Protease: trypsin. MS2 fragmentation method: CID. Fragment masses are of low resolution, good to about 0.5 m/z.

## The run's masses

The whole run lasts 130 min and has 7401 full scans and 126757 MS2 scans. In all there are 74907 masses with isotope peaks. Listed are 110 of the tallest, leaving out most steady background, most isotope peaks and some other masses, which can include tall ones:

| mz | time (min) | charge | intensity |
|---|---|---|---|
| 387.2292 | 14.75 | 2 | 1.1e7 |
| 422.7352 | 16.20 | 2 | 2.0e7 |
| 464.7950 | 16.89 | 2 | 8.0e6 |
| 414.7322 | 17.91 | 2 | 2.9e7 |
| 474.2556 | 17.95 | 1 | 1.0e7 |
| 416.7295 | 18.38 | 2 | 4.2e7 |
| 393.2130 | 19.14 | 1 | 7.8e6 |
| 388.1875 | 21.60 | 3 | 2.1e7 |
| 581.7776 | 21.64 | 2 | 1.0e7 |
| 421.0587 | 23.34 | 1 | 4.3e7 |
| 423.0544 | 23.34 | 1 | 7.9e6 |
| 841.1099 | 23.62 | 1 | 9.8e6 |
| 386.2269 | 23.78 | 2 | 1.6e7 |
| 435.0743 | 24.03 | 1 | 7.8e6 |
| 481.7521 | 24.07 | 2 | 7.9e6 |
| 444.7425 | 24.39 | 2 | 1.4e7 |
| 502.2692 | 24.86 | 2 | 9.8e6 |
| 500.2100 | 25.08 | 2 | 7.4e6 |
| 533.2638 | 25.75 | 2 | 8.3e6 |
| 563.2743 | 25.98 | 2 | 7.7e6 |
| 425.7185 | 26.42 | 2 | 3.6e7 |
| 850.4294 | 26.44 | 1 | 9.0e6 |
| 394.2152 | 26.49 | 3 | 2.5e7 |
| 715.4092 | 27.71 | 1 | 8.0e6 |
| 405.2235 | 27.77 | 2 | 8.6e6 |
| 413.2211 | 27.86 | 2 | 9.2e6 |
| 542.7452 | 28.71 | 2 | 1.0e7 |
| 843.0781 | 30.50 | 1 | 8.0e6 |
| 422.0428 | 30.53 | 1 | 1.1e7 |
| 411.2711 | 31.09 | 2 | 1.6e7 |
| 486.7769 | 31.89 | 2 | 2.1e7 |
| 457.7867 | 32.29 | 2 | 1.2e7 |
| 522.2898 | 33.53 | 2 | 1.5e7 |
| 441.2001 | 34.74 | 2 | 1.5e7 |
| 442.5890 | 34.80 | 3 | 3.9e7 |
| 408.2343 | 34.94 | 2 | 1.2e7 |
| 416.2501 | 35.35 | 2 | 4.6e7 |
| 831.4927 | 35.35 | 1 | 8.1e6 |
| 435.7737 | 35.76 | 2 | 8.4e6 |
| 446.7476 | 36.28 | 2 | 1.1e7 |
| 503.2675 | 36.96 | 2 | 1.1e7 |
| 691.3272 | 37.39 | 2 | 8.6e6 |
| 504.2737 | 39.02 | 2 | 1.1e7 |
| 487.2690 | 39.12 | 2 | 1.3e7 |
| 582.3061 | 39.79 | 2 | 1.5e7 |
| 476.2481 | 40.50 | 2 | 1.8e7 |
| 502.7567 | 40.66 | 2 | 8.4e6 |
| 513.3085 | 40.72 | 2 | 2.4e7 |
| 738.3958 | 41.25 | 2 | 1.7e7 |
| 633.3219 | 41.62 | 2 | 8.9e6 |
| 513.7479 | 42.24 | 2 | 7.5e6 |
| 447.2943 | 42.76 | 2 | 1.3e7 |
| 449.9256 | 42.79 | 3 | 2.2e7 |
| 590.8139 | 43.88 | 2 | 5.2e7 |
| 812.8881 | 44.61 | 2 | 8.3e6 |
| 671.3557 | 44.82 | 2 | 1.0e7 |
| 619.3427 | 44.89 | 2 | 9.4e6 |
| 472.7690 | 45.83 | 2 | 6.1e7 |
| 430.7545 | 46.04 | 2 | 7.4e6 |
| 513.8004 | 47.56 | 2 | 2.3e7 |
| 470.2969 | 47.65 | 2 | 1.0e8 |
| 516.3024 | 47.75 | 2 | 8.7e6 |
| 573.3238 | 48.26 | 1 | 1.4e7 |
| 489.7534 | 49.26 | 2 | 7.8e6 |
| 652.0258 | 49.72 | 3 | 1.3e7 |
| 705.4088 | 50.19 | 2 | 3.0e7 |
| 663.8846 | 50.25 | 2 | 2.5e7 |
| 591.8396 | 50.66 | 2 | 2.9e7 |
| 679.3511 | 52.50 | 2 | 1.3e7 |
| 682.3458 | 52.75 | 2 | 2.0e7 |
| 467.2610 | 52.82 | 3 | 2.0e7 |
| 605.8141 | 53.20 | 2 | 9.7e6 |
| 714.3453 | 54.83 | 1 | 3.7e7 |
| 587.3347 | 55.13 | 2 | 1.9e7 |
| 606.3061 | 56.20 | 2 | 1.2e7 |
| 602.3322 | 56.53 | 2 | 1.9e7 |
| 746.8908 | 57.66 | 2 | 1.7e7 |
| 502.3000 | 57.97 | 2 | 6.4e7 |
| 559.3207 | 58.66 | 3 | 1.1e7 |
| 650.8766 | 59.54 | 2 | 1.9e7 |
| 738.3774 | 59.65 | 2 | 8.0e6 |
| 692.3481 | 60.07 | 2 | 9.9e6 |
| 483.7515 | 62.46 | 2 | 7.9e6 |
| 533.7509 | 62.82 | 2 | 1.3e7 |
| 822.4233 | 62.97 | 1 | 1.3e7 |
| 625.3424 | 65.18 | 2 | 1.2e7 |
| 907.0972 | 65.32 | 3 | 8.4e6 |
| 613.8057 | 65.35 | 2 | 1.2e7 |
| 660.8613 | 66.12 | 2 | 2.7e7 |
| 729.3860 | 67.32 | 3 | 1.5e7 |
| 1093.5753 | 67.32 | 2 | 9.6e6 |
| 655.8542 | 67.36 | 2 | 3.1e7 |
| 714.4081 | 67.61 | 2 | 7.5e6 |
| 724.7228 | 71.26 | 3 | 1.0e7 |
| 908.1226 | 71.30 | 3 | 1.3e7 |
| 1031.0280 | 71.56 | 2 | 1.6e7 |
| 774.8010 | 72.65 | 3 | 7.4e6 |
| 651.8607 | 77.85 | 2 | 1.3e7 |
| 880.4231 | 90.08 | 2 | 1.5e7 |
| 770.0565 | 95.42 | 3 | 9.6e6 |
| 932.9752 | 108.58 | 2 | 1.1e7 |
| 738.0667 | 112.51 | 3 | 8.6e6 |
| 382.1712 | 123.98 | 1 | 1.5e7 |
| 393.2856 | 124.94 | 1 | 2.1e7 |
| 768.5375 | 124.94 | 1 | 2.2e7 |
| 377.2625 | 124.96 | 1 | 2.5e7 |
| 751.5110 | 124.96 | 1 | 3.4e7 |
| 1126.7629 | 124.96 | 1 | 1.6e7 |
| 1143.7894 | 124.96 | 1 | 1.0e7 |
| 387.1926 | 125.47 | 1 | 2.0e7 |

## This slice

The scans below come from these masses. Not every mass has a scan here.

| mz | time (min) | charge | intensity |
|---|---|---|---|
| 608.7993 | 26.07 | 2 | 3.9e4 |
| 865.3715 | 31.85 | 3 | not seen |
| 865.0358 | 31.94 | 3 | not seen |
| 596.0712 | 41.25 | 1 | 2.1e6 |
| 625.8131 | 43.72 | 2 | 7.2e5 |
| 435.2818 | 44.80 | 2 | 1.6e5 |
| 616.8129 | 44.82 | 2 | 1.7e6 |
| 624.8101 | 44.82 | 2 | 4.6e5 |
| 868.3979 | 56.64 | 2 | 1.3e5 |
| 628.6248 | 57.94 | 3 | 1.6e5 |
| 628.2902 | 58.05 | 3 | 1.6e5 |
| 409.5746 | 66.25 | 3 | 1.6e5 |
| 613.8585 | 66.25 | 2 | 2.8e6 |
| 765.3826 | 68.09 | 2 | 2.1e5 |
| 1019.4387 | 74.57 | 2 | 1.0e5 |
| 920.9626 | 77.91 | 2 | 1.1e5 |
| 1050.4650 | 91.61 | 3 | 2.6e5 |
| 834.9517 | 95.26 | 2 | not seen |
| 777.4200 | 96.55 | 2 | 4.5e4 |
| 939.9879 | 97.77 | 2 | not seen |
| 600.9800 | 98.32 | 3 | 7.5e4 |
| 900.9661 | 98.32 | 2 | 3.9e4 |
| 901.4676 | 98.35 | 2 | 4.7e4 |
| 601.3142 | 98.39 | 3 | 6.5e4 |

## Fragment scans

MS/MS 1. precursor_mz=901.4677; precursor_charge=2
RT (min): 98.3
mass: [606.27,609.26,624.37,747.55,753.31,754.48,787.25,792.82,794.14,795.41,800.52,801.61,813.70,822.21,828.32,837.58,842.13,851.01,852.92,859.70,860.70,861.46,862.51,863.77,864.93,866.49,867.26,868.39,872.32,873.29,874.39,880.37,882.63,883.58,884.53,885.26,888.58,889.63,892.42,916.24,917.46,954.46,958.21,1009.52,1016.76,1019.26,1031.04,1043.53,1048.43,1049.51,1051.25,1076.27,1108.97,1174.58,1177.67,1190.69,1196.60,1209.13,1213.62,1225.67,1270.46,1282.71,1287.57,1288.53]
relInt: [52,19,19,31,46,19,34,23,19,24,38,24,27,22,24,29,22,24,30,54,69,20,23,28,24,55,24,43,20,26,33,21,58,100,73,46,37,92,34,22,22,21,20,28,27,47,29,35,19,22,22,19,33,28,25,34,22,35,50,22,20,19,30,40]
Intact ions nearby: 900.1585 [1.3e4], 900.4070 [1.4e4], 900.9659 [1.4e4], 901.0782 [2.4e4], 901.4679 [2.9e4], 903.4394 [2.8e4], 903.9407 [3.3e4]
Putative peptide: SLVTIIEEYFSTGDVK at M+1
Certainty: high
Ions assigned: 606.27 is y6; 609.26 is b6-H2O; 753.31 is y7; 754.48 is y7 M+1; 885.26 is b8; 916.24 is y8; 1048.43 is b9; 1174.58 is y10; 1282.71 is b11; 1287.57 is y11

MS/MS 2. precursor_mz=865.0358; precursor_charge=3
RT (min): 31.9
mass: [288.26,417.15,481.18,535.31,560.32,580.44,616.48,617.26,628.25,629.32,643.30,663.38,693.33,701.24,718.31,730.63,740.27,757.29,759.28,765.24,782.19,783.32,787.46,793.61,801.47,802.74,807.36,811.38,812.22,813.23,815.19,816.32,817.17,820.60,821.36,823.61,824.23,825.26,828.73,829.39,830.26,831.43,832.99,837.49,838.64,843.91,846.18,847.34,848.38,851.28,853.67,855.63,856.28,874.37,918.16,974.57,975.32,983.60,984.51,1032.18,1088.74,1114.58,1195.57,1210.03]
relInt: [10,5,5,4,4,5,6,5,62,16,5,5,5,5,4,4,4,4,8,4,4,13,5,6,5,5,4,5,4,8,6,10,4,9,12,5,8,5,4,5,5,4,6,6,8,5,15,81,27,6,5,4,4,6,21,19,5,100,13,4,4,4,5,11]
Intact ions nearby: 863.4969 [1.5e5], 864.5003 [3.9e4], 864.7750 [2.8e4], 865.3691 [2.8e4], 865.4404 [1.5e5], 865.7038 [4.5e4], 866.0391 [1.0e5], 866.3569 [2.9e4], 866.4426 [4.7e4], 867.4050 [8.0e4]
Putative peptide: RQQQQAQEAYDEDEDMPGGGGQR
Certainty: high
Ions assigned: 417.15 is y4; 628.25 is y7; 629.32 is y7 M+1; 740.27 is b6; 759.28 is y8; 856.28 is y9-H2O; 874.37 is y9; 918.16 is b15++; 974.57 is b16-H2O++; 983.60 is b16++; 1210.03 is b22++ or y22-H2O++

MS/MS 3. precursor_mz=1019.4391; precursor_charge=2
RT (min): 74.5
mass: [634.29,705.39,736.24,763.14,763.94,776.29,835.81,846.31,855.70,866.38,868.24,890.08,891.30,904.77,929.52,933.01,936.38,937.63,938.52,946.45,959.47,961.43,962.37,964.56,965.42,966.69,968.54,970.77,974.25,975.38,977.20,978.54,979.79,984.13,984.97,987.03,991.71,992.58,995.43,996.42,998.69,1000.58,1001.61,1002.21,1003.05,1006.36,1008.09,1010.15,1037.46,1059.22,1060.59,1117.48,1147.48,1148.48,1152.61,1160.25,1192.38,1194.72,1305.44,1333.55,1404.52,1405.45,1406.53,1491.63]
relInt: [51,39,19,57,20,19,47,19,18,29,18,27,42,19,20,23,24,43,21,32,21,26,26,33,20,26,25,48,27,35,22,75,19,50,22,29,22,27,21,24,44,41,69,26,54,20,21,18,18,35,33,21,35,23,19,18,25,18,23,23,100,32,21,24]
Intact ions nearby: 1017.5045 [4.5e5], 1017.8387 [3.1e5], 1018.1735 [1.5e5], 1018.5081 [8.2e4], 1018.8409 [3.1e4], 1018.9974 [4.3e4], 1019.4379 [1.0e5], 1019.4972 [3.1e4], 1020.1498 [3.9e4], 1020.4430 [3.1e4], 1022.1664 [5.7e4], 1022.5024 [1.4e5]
Putative peptide: MPEDLFLDDADAASGNSAAQ
Certainty: high
Ions assigned: 634.29 is y7; 705.39 is y8; 776.29 is y9; 846.31 is b7; 891.30 is y10; 961.43 is b8; 1147.48 is b10; 1148.48 is b10 M+1; 1192.38 is y13; 1305.44 is y14; 1333.55 is b12; 1404.52 is b13; 1405.45 is b13 M+1; 1491.63 is b14

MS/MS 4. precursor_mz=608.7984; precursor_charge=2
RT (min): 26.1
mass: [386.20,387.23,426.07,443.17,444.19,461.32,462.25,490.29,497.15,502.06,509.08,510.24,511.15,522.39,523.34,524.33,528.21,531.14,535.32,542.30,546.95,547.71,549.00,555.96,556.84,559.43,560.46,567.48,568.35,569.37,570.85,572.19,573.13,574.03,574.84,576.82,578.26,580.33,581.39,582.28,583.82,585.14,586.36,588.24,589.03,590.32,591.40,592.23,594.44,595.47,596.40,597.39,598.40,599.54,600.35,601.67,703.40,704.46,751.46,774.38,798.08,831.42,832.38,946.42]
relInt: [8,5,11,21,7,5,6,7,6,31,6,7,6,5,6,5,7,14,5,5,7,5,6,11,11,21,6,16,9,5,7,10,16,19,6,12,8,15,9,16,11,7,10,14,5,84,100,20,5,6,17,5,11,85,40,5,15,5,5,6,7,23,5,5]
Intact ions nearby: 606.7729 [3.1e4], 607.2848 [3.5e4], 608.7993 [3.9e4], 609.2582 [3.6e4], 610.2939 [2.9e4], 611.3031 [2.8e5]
Putative peptide: VGNDGADGSGVIR
Certainty: very high
Ions assigned: 386.20 is b4; 387.23 is y3; 426.07 is b5-NH3; 443.17 is b5; 497.15 is b6-NH3; 559.43 is y12++; 588.24 is y6; 599.54 is parent-H2O++; 703.40 is y7; 704.46 is y7 M+1; 774.38 is y8; 831.42 is y9; 832.38 is y9 M+1; 946.42 is y10

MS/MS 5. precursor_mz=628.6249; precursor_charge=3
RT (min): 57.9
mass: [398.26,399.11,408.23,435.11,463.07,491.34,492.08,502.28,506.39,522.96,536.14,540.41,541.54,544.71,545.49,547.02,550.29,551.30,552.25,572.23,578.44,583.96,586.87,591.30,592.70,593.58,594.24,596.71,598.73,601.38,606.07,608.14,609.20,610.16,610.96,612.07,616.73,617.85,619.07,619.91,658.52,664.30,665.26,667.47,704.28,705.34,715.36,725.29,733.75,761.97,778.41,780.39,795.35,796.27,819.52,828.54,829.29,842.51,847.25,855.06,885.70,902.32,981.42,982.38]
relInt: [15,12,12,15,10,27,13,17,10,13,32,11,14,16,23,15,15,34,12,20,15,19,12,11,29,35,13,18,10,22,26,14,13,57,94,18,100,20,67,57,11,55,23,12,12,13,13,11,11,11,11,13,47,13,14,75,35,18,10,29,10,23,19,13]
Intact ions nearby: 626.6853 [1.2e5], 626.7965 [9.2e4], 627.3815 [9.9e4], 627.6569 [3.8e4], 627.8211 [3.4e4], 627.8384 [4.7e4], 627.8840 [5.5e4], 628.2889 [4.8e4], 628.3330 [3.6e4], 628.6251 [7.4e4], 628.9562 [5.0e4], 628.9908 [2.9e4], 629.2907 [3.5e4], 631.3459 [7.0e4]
Putative peptide: KVPEC[Carbamidomethyl]NSSWMNDFIR at M+1
Certainty: very high
Ions assigned: 408.23 is b7++; 435.11 is y3; 491.34 is y7++; 544.71 is b9++; 550.29 is y4; 578.44 is y9++; 610.16 is b10++; 664.30 is y5; 665.26 is y5 M+1; 667.47 is b11++; 715.36 is y11++; 795.35 is y6; 796.27 is y6 M+1; 828.54 is y13++; 855.06 is b14++; 902.32 is b8; 981.42 is y7; 982.38 is y7 M+1

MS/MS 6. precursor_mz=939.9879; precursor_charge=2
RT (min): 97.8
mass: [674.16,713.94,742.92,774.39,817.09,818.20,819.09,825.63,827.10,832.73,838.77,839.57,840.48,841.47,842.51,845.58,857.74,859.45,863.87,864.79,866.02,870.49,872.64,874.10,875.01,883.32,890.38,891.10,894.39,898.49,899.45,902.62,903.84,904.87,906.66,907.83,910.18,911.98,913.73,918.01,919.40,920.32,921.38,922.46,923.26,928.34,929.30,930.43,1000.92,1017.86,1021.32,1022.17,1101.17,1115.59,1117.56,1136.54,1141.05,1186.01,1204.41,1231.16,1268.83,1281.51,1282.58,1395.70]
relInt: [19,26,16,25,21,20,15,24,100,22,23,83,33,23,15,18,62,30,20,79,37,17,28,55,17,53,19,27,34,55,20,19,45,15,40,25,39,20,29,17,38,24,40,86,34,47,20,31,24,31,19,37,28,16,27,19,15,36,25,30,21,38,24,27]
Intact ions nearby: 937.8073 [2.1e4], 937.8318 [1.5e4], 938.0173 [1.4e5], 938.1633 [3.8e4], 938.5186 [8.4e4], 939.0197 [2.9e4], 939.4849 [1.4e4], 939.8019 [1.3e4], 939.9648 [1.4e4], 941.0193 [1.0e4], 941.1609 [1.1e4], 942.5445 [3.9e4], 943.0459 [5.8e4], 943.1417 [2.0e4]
Putative peptide: ISPSVIFIDEVDSMLGR at M+1
Certainty: low
Ions assigned: 839.57 is y15++ or b8-H2O; 857.74 is b8; 883.32 is y16++; 906.66 is y8; 907.83 is y8 M+1; 930.43 is parent-H2O++; 1281.51 is y11; 1282.58 is y11 M+1

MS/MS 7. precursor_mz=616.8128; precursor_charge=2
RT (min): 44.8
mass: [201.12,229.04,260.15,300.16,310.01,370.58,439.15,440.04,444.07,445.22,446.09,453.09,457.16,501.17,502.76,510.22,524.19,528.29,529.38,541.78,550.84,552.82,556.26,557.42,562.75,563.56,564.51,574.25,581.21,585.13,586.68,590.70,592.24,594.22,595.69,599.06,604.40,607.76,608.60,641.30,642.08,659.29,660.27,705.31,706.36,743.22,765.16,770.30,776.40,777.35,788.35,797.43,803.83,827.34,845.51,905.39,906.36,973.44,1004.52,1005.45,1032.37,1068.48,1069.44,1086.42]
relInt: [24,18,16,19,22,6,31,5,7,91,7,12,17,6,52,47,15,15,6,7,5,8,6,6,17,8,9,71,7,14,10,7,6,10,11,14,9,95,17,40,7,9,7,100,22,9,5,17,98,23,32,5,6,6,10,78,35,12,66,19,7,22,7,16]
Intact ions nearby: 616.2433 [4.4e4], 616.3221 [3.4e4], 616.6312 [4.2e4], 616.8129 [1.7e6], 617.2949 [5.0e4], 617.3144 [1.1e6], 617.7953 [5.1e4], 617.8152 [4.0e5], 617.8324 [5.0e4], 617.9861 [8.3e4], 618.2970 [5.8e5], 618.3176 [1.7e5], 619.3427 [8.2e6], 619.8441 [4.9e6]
Putative peptide: EVVEAMEGQLK
Certainty: very high
Ions assigned: 201.12 is a2; 229.04 is b2; 260.15 is y2; 300.16 is a3; 439.15 is b4-H2O; 440.04 is b4-H2O M+1; 445.22 is y4; 446.09 is y4 M+1; 453.09 is y8++; 457.16 is b4; 502.76 is y9++; 510.22 is b5-H2O; 528.29 is b5; 529.38 is b5 M+1; 556.26 is y5-H2O; 574.25 is y5; 607.76 is parent-H2O++; 641.30 is b6-H2O; 659.29 is b6; 705.31 is y6; 706.36 is y6 M+1; 770.30 is b7-H2O; 776.40 is y7; 777.35 is y7 M+1; 788.35 is b7; 827.34 is b8-H2O; 905.39 is y8; 906.36 is y8 M+1; 973.44 is b9; 1004.52 is y9; 1005.45 is y9 M+1; 1068.48 is b10-H2O; 1086.42 is b10

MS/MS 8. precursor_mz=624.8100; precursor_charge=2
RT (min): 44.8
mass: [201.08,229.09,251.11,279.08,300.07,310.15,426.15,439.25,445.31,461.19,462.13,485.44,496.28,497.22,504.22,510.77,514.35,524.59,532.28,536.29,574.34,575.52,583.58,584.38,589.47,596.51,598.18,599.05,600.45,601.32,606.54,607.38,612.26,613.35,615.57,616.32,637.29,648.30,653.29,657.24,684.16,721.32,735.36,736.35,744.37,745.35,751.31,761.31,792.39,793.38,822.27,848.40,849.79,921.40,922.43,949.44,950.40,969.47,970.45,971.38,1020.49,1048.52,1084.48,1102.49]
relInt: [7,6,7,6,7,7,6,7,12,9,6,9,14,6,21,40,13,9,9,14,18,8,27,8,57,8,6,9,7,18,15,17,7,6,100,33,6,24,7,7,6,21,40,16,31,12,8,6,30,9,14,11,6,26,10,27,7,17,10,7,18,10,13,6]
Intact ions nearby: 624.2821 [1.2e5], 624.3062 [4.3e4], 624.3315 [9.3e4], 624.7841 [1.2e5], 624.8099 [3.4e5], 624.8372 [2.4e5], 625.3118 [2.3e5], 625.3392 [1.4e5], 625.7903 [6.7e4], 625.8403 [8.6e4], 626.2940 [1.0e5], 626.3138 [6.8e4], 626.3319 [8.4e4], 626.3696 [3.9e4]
Relative to scan 7, this peptide measures about 15.99 Da heavier. Shared peaks include scan 7's b2, y4 and y5. Moved by the same mass, divided by the ion's charge: scan 7's y6 to 721.32, y7 to 792.39, y8 to 921.40, y8++ to 461.19, y9 to 1020.49.
Putative peptide: EVVEAM[Oxidation]EGQLK
Certainty: very high
Ions assigned: 201.08 is a2; 229.09 is b2; 300.07 is a3; 310.15 is b3-H2O; 439.25 is b4-H2O; 445.31 is y4; 461.19 is y8++; 510.77 is y9++; 574.34 is y5; 575.52 is y5 M+1; 615.57 is parent-H2O++; 657.24 is b6-H2O; 721.32 is y6; 792.39 is y7; 793.38 is y7 M+1; 921.40 is y8; 922.43 is y8 M+1; 1020.49 is y9; 1084.48 is b10-H2O

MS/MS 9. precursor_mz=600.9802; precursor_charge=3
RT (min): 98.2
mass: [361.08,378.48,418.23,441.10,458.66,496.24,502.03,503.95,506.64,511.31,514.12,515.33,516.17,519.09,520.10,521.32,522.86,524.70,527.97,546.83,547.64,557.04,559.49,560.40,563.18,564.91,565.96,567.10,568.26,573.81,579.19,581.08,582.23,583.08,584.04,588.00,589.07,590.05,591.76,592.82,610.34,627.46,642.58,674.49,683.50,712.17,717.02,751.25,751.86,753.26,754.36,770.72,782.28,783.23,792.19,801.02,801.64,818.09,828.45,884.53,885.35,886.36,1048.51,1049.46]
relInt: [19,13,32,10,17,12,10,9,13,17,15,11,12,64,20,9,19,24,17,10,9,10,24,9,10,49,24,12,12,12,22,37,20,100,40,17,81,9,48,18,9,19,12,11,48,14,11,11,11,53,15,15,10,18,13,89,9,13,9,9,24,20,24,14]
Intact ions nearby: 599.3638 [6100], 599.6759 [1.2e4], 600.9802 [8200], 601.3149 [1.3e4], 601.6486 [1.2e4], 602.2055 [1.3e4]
Putative peptide: SLVTIIEEYFSTGDVK
Certainty: very high
Ions assigned: 361.08 is y3; 418.23 is y4; 458.66 is y8++; 496.24 is b5-H2O; 514.12 is b5; 519.09 is y5; 520.10 is y5 M+1; 524.70 is b9++; 683.50 is b12-H2O++; 751.25 is y13++; 753.26 is y7; 754.36 is y7 M+1; 801.02 is y14++; 885.35 is b8; 1048.51 is b9; 1049.46 is b9 M+1

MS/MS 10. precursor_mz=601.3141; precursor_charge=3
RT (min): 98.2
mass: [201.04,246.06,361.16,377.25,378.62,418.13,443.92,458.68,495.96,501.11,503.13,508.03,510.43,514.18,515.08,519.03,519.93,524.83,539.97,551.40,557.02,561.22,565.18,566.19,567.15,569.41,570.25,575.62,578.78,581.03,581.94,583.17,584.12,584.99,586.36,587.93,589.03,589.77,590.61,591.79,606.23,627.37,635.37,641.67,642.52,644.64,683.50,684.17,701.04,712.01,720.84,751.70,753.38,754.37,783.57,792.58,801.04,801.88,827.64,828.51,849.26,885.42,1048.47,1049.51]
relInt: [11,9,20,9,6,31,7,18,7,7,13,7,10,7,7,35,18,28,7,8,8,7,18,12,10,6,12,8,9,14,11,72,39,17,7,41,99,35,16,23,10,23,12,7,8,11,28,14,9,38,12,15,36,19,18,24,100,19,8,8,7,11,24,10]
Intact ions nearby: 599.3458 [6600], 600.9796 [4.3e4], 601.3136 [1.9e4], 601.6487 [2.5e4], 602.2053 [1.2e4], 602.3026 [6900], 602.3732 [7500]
Putative peptide: SLVTIIEEYFSTGDVK at M+1
Certainty: very high
Ions assigned: 201.04 is b2; 246.06 is y2; 361.16 is y3; 377.25 is y7++; 418.13 is y4; 458.68 is y8++; 519.03 is y5; 524.83 is b9++; 587.93 is y10++; 606.23 is y6; 627.37 is b6; 635.37 is y11-H2O++; 641.67 is b11++; 683.50 is b12-H2O++; 701.04 is y12++; 712.01 is b13-H2O++; 720.84 is b13++; 753.38 is y7; 754.37 is y7 M+1; 801.04 is y14++; 885.42 is b8; 1048.47 is b9; 1049.51 is b9 M+1

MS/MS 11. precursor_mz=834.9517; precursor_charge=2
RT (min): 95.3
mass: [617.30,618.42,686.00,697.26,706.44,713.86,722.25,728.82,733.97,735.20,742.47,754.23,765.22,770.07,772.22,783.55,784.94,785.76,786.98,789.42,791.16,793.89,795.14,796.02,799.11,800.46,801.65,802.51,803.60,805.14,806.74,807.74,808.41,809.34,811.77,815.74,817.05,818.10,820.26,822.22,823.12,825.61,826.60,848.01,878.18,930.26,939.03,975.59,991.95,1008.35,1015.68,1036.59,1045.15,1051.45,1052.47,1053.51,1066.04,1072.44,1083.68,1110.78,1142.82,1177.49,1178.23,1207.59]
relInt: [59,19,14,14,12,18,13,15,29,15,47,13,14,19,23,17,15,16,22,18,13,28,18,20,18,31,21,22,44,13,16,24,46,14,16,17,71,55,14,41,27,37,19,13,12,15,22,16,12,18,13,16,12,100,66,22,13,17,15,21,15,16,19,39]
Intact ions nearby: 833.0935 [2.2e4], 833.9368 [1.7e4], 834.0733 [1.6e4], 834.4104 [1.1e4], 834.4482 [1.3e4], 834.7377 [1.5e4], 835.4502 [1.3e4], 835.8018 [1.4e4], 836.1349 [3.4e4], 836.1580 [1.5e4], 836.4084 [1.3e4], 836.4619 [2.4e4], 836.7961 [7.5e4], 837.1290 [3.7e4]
Putative peptide: AIYLGVPFVAEWFR at M+1
Certainty: very low
Ions assigned: 617.30 is b6; 618.42 is b6 M+1; 742.47 is y12++; 799.11 is y13++; 825.61 is parent-H2O++; 1051.45 is y8; 1052.47 is y8 M+1; 1207.59 is y10

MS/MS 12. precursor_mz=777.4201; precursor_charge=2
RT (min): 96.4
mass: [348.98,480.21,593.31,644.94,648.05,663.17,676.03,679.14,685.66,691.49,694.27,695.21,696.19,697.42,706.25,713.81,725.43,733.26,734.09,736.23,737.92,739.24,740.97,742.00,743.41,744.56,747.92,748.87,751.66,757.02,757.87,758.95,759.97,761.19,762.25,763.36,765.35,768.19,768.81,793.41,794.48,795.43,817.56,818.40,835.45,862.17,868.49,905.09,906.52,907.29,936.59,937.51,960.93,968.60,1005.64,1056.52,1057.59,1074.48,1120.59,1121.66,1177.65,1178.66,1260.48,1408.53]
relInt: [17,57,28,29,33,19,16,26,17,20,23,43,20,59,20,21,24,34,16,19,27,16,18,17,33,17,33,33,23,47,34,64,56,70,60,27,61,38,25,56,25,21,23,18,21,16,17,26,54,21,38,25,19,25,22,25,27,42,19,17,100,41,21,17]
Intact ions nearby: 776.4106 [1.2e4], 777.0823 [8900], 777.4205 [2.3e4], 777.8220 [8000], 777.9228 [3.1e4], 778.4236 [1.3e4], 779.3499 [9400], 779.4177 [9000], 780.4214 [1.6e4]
Putative peptide: GYGVGDVISLLWFK
Certainty: very high
Ions assigned: 480.21 is y3; 593.31 is y4; 706.25 is y5; 761.19 is b8; 768.19 is parent-H2O++; 793.41 is y6; 794.48 is y6 M+1; 906.52 is y7; 1005.64 is y8; 1056.52 is b11-H2O; 1074.48 is b11; 1120.59 is y9; 1177.65 is y10; 1178.66 is y10 M+1; 1260.48 is b12

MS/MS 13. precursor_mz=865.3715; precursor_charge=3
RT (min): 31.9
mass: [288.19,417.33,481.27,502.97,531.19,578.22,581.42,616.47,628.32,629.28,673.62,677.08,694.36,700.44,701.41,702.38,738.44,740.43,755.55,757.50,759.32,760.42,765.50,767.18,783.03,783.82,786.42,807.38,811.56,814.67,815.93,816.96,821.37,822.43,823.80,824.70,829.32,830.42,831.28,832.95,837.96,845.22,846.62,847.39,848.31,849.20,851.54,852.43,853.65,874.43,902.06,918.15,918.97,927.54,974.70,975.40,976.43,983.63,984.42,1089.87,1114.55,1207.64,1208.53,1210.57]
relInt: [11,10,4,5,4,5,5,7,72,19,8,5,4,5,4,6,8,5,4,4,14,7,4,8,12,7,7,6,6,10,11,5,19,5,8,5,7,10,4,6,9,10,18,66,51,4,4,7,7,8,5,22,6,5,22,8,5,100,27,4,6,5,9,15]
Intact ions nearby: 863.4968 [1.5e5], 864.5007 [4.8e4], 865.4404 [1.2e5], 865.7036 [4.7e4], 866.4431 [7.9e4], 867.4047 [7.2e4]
Putative peptide: RQQQQAQEAYDEDEDMPGGGGQR at M+1
Certainty: high
Ions assigned: 417.33 is y4; 531.19 is y6; 628.32 is y7; 629.28 is y7 M+1; 738.44 is b12++; 740.43 is b6; 759.32 is y8; 760.42 is y8 M+1; 874.43 is y9; 918.15 is b15++; 927.54 is y17++; 974.70 is b16-H2O++; 983.63 is b16++

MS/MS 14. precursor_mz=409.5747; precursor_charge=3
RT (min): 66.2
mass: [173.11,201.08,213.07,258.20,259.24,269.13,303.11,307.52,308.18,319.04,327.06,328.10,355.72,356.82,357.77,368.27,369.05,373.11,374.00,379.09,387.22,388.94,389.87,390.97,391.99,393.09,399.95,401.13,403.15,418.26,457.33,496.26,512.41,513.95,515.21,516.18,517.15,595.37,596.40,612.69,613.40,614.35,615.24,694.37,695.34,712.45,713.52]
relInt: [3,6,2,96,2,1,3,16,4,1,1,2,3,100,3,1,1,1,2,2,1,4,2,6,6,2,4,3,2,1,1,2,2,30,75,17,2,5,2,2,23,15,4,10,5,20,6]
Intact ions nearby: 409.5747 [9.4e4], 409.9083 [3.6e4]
Putative peptide: SILSLVVPDQR
Certainty: very high
Ions assigned: 173.11 is a2; 201.08 is b2; 303.11 is y2; 307.52 is y5++ or b6++; 356.82 is b7++; 513.95 is y9++; 515.21 is y4; 516.18 is y4 M+1; 595.37 is b6-H2O; 596.40 is b6-H2O M+1; 613.40 is b6; 694.37 is b7-H2O; 712.45 is b7; 713.52 is b7 M+1

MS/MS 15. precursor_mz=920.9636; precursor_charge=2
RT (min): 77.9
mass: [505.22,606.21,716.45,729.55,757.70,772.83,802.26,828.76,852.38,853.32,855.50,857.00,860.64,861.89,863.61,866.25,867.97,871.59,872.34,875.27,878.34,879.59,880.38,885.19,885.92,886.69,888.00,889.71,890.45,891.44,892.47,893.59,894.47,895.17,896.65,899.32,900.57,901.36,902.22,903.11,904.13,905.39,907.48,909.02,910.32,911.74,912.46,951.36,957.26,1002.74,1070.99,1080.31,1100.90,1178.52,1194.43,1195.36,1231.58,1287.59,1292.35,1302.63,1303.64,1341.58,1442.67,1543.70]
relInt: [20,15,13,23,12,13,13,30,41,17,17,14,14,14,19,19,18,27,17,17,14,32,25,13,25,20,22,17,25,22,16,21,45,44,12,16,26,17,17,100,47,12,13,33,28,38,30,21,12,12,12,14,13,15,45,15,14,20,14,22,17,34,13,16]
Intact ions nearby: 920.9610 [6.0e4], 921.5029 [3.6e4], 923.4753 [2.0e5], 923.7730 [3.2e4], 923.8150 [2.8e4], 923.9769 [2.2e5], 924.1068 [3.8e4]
Putative peptide: ALLTTFNEVDMTNLMK
Certainty: very high
Ions assigned: 505.22 is y4; 606.21 is y5; 852.38 is y7; 853.32 is y7 M+1; 872.34 is b8-H2O; 890.45 is b8; 911.74 is parent-H2O++; 951.36 is y8; 1080.31 is y9; 1194.43 is y10; 1195.36 is y10 M+1; 1341.58 is y11; 1442.67 is y12; 1543.70 is y13

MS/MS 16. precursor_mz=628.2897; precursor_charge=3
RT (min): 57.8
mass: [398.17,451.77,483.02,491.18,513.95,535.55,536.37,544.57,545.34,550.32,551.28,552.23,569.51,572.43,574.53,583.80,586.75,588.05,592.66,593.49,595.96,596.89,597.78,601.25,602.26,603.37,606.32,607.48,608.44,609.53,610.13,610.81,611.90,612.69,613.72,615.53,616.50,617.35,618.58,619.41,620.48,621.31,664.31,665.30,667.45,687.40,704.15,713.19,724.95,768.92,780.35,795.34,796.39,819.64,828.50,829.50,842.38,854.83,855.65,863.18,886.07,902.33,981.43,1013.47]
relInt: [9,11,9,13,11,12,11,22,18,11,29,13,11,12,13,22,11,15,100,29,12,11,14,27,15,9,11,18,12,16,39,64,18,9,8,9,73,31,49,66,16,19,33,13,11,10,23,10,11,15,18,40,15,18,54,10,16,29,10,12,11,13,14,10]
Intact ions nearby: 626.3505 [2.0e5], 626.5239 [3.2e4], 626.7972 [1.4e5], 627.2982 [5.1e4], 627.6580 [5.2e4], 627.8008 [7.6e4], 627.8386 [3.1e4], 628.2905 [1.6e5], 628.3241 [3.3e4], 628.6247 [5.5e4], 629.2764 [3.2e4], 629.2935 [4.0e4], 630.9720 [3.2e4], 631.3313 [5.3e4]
Putative peptide: KVPEC[Carbamidomethyl]NSSWMNDFIR
Certainty: very high
Ions assigned: 451.77 is b8++; 491.18 is y7++; 550.32 is y4; 610.13 is b10++; 664.31 is y5; 665.30 is y5 M+1; 667.45 is b11++; 724.95 is b12++; 795.34 is y6; 796.39 is y6 M+1; 828.50 is y13++; 854.83 is b14++; 902.33 is b8; 981.43 is y7

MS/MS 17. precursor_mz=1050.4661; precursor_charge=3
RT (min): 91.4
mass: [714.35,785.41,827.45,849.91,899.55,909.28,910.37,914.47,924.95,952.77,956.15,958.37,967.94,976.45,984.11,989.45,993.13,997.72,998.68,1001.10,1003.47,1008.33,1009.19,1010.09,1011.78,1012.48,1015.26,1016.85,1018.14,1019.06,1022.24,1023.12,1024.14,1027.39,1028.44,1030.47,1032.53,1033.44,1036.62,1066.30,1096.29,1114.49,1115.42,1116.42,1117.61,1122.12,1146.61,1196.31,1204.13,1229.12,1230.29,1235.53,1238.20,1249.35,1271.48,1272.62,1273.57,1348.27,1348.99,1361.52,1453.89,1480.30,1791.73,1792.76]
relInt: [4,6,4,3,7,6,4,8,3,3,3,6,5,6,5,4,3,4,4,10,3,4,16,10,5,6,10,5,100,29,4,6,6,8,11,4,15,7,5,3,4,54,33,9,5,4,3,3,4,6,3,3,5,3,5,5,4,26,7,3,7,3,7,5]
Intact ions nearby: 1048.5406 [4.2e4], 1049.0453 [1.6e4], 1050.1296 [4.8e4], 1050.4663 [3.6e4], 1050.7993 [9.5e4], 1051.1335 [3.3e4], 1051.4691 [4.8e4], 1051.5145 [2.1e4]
Putative peptide: MIEWDPWGVPDDYEC[Carbamidomethyl]EVIEDDTPIPK at M+1
Certainty: low
Ions assigned: 785.41 is y7; 914.47 is y8; 958.37 is b7; 1009.19 is y17-H2O++; 1015.26 is b8; 1018.14 is y17++; 1027.39 is y9; 1114.49 is b9; 1115.42 is b9 M+1; 1348.27 is b22++

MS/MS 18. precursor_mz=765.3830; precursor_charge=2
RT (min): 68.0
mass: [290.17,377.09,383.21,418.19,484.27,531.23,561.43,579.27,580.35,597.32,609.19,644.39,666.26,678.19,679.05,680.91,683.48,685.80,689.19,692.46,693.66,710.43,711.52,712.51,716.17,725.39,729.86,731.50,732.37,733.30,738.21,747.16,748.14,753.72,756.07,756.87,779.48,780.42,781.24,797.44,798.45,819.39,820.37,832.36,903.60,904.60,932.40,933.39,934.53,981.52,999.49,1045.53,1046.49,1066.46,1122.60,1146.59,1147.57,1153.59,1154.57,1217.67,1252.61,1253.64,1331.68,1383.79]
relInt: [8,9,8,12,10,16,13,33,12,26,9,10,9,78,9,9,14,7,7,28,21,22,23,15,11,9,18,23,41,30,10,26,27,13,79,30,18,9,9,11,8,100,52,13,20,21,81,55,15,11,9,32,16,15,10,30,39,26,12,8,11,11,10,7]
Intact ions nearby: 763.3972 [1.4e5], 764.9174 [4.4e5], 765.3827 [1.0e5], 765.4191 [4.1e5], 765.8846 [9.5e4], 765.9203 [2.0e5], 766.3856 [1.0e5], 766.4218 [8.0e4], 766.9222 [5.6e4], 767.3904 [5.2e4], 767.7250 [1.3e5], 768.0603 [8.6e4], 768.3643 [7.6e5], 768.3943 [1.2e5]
Putative peptide: NYVSYATSLLQDR
Certainty: very high
Ions assigned: 290.17 is y2; 377.09 is b3; 418.19 is y3; 531.23 is y4; 644.39 is y5; 731.50 is y6; 756.07 is parent-H2O++; 832.36 is y7; 903.60 is y8; 981.52 is b9-H2O; 999.49 is b9; 1066.46 is y9; 1153.59 is y10; 1154.57 is y10 M+1; 1252.61 is y11; 1253.64 is y11 M+1

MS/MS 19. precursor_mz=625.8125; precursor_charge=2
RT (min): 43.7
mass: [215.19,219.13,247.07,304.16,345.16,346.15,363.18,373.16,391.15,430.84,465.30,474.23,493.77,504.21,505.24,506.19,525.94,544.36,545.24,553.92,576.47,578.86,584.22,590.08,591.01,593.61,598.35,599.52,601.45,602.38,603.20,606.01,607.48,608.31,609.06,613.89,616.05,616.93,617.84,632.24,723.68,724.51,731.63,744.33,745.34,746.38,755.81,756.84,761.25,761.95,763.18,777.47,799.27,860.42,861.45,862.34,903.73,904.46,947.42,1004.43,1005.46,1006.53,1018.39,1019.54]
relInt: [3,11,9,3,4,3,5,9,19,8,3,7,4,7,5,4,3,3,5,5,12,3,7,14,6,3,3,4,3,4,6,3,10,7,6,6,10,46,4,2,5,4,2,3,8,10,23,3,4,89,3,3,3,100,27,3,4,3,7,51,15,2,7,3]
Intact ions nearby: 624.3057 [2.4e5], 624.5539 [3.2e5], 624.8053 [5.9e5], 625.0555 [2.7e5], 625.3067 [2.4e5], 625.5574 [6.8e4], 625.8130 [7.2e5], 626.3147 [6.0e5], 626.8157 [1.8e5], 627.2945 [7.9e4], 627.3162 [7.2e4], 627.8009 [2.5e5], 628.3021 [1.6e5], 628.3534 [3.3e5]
Putative peptide: VFGSPMSAEVAR
Certainty: very high
Ions assigned: 219.13 is a2; 247.07 is b2; 304.16 is b3; 345.16 is y3; 363.18 is a4; 373.16 is b4-H2O; 391.15 is b4; 430.84 is y8++; 474.23 is y4; 545.24 is y5; 576.47 is y11++; 616.93 is parent-H2O++; 632.24 is y6; 745.34 is y7-H2O; 746.38 is y7-NH3; 777.47 is b8; 860.42 is y8; 861.45 is y8 M+1; 947.42 is y9; 1004.43 is y10; 1005.46 is b10; 1006.53 is b10 M+1

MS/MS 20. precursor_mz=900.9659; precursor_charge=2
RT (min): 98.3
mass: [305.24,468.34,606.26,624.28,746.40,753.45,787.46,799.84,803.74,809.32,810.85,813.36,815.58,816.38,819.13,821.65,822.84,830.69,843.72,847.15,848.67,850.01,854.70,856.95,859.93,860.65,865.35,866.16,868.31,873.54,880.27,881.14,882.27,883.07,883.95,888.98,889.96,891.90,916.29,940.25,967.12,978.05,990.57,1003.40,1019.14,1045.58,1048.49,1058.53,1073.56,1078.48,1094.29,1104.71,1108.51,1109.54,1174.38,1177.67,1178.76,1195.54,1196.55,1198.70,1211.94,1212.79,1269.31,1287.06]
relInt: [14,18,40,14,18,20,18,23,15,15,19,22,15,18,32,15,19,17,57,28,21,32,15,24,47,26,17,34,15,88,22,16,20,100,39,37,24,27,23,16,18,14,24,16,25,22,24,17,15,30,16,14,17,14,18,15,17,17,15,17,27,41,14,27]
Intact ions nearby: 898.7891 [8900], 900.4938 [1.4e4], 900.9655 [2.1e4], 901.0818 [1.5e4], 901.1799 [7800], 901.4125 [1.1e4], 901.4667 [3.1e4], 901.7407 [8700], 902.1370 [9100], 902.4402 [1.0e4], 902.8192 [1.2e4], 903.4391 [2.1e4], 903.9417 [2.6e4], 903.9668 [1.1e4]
Putative peptide: SLVTIIEEYFSTGDVK
Certainty: high
Ions assigned: 606.26 is y6; 753.45 is y7; 891.90 is parent-H2O++; 916.29 is y8; 1045.58 is y9; 1048.49 is b9; 1174.38 is y10; 1177.67 is b10-H2O; 1195.54 is b10; 1196.55 is b10 M+1

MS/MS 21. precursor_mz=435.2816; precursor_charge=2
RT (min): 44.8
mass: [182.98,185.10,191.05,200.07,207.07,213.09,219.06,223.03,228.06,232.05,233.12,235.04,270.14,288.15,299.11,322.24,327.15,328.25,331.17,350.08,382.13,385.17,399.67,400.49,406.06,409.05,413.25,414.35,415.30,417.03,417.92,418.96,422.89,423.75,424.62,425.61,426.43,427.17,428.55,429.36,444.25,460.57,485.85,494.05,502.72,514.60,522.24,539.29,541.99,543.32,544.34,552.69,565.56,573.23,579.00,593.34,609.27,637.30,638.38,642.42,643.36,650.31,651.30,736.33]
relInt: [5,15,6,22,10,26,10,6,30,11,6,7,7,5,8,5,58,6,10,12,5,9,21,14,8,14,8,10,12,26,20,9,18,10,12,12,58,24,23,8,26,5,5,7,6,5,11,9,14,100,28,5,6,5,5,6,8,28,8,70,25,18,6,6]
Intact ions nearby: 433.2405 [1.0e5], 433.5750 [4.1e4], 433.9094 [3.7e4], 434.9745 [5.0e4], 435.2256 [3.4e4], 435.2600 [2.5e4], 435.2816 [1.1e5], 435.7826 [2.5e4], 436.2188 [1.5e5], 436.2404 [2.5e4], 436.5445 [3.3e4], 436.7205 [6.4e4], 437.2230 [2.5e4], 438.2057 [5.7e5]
Putative peptide: NLVVLVGR
Certainty: very high
Ions assigned: 200.07 is a2; 228.06 is b2; 232.05 is y2; 299.11 is a3; 327.15 is b3; 331.17 is y3; 426.43 is parent-H2O++; 444.25 is y4; 522.24 is b5-NH3; 539.29 is b5; 543.32 is y5; 544.34 is y5 M+1; 642.42 is y6; 643.36 is y6 M+1

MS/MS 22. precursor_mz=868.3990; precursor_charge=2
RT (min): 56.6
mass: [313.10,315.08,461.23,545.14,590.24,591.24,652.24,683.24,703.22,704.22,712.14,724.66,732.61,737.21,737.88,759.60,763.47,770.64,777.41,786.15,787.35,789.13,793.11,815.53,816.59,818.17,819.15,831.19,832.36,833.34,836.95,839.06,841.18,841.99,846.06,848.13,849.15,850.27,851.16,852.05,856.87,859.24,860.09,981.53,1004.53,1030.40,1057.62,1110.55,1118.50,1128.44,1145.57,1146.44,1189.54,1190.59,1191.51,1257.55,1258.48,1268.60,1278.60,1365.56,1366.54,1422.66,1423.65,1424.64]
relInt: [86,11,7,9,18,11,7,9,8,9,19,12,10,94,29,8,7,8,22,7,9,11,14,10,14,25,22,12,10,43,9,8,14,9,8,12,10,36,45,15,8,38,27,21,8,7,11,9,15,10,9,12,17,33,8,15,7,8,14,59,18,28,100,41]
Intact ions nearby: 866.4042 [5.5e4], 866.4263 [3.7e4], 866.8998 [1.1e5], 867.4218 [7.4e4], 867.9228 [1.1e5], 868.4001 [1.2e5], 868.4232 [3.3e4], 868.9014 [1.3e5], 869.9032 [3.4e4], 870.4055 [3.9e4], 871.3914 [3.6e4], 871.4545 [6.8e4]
Putative peptide: ASLVSC[Carbamidomethyl]NWDIEDAQK
Certainty: very high
Ions assigned: 461.23 is y4; 590.24 is y5; 683.24 is y11++; 703.22 is y6; 818.17 is y7; 833.34 is y14++; 859.24 is parent-H2O++; 1004.53 is y8; 1118.50 is y9; 1128.44 is b10-H2O; 1146.44 is b10; 1257.55 is b11-H2O; 1278.60 is y10; 1365.56 is y11; 1366.54 is y11 M+1

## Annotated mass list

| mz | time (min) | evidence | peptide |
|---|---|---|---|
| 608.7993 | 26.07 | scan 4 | VGNDGADGSGVIR |
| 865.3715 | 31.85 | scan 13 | RQQQQAQEAYDEDEDMPGGGGQR at M+1 |
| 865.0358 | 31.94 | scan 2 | RQQQQAQEAYDEDEDMPGGGGQR |
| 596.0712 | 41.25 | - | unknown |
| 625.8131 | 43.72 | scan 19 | VFGSPMSAEVAR |
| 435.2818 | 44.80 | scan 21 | NLVVLVGR |
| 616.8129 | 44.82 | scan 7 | EVVEAMEGQLK |
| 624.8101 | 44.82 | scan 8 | EVVEAM[Oxidation]EGQLK |
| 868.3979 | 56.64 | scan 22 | ASLVSC[Carbamidomethyl]NWDIEDAQK |
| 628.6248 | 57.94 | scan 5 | KVPEC[Carbamidomethyl]NSSWMNDFIR at M+1 |
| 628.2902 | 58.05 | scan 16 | KVPEC[Carbamidomethyl]NSSWMNDFIR |
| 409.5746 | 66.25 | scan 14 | SILSLVVPDQR |
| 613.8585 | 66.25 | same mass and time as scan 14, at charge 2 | SILSLVVPDQR |
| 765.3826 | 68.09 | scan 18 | NYVSYATSLLQDR |
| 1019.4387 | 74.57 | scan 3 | MPEDLFLDDADAASGNSAAQ |
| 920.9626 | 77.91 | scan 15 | ALLTTFNEVDMTNLMK |
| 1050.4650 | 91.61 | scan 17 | MIEWDPWGVPDDYEC[Carbamidomethyl]EVIEDDTPIPK at M+1 (uncertain) |
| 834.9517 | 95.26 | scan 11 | AIYLGVPFVAEWFR at M+1 (only a guess) |
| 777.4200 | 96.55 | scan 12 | GYGVGDVISLLWFK |
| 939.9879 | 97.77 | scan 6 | ISPSVIFIDEVDSMLGR at M+1 (only a guess) |
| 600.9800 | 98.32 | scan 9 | SLVTIIEEYFSTGDVK |
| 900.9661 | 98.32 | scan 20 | SLVTIIEEYFSTGDVK |
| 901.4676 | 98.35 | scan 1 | SLVTIIEEYFSTGDVK at M+1 |
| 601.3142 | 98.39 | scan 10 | SLVTIIEEYFSTGDVK at M+1 |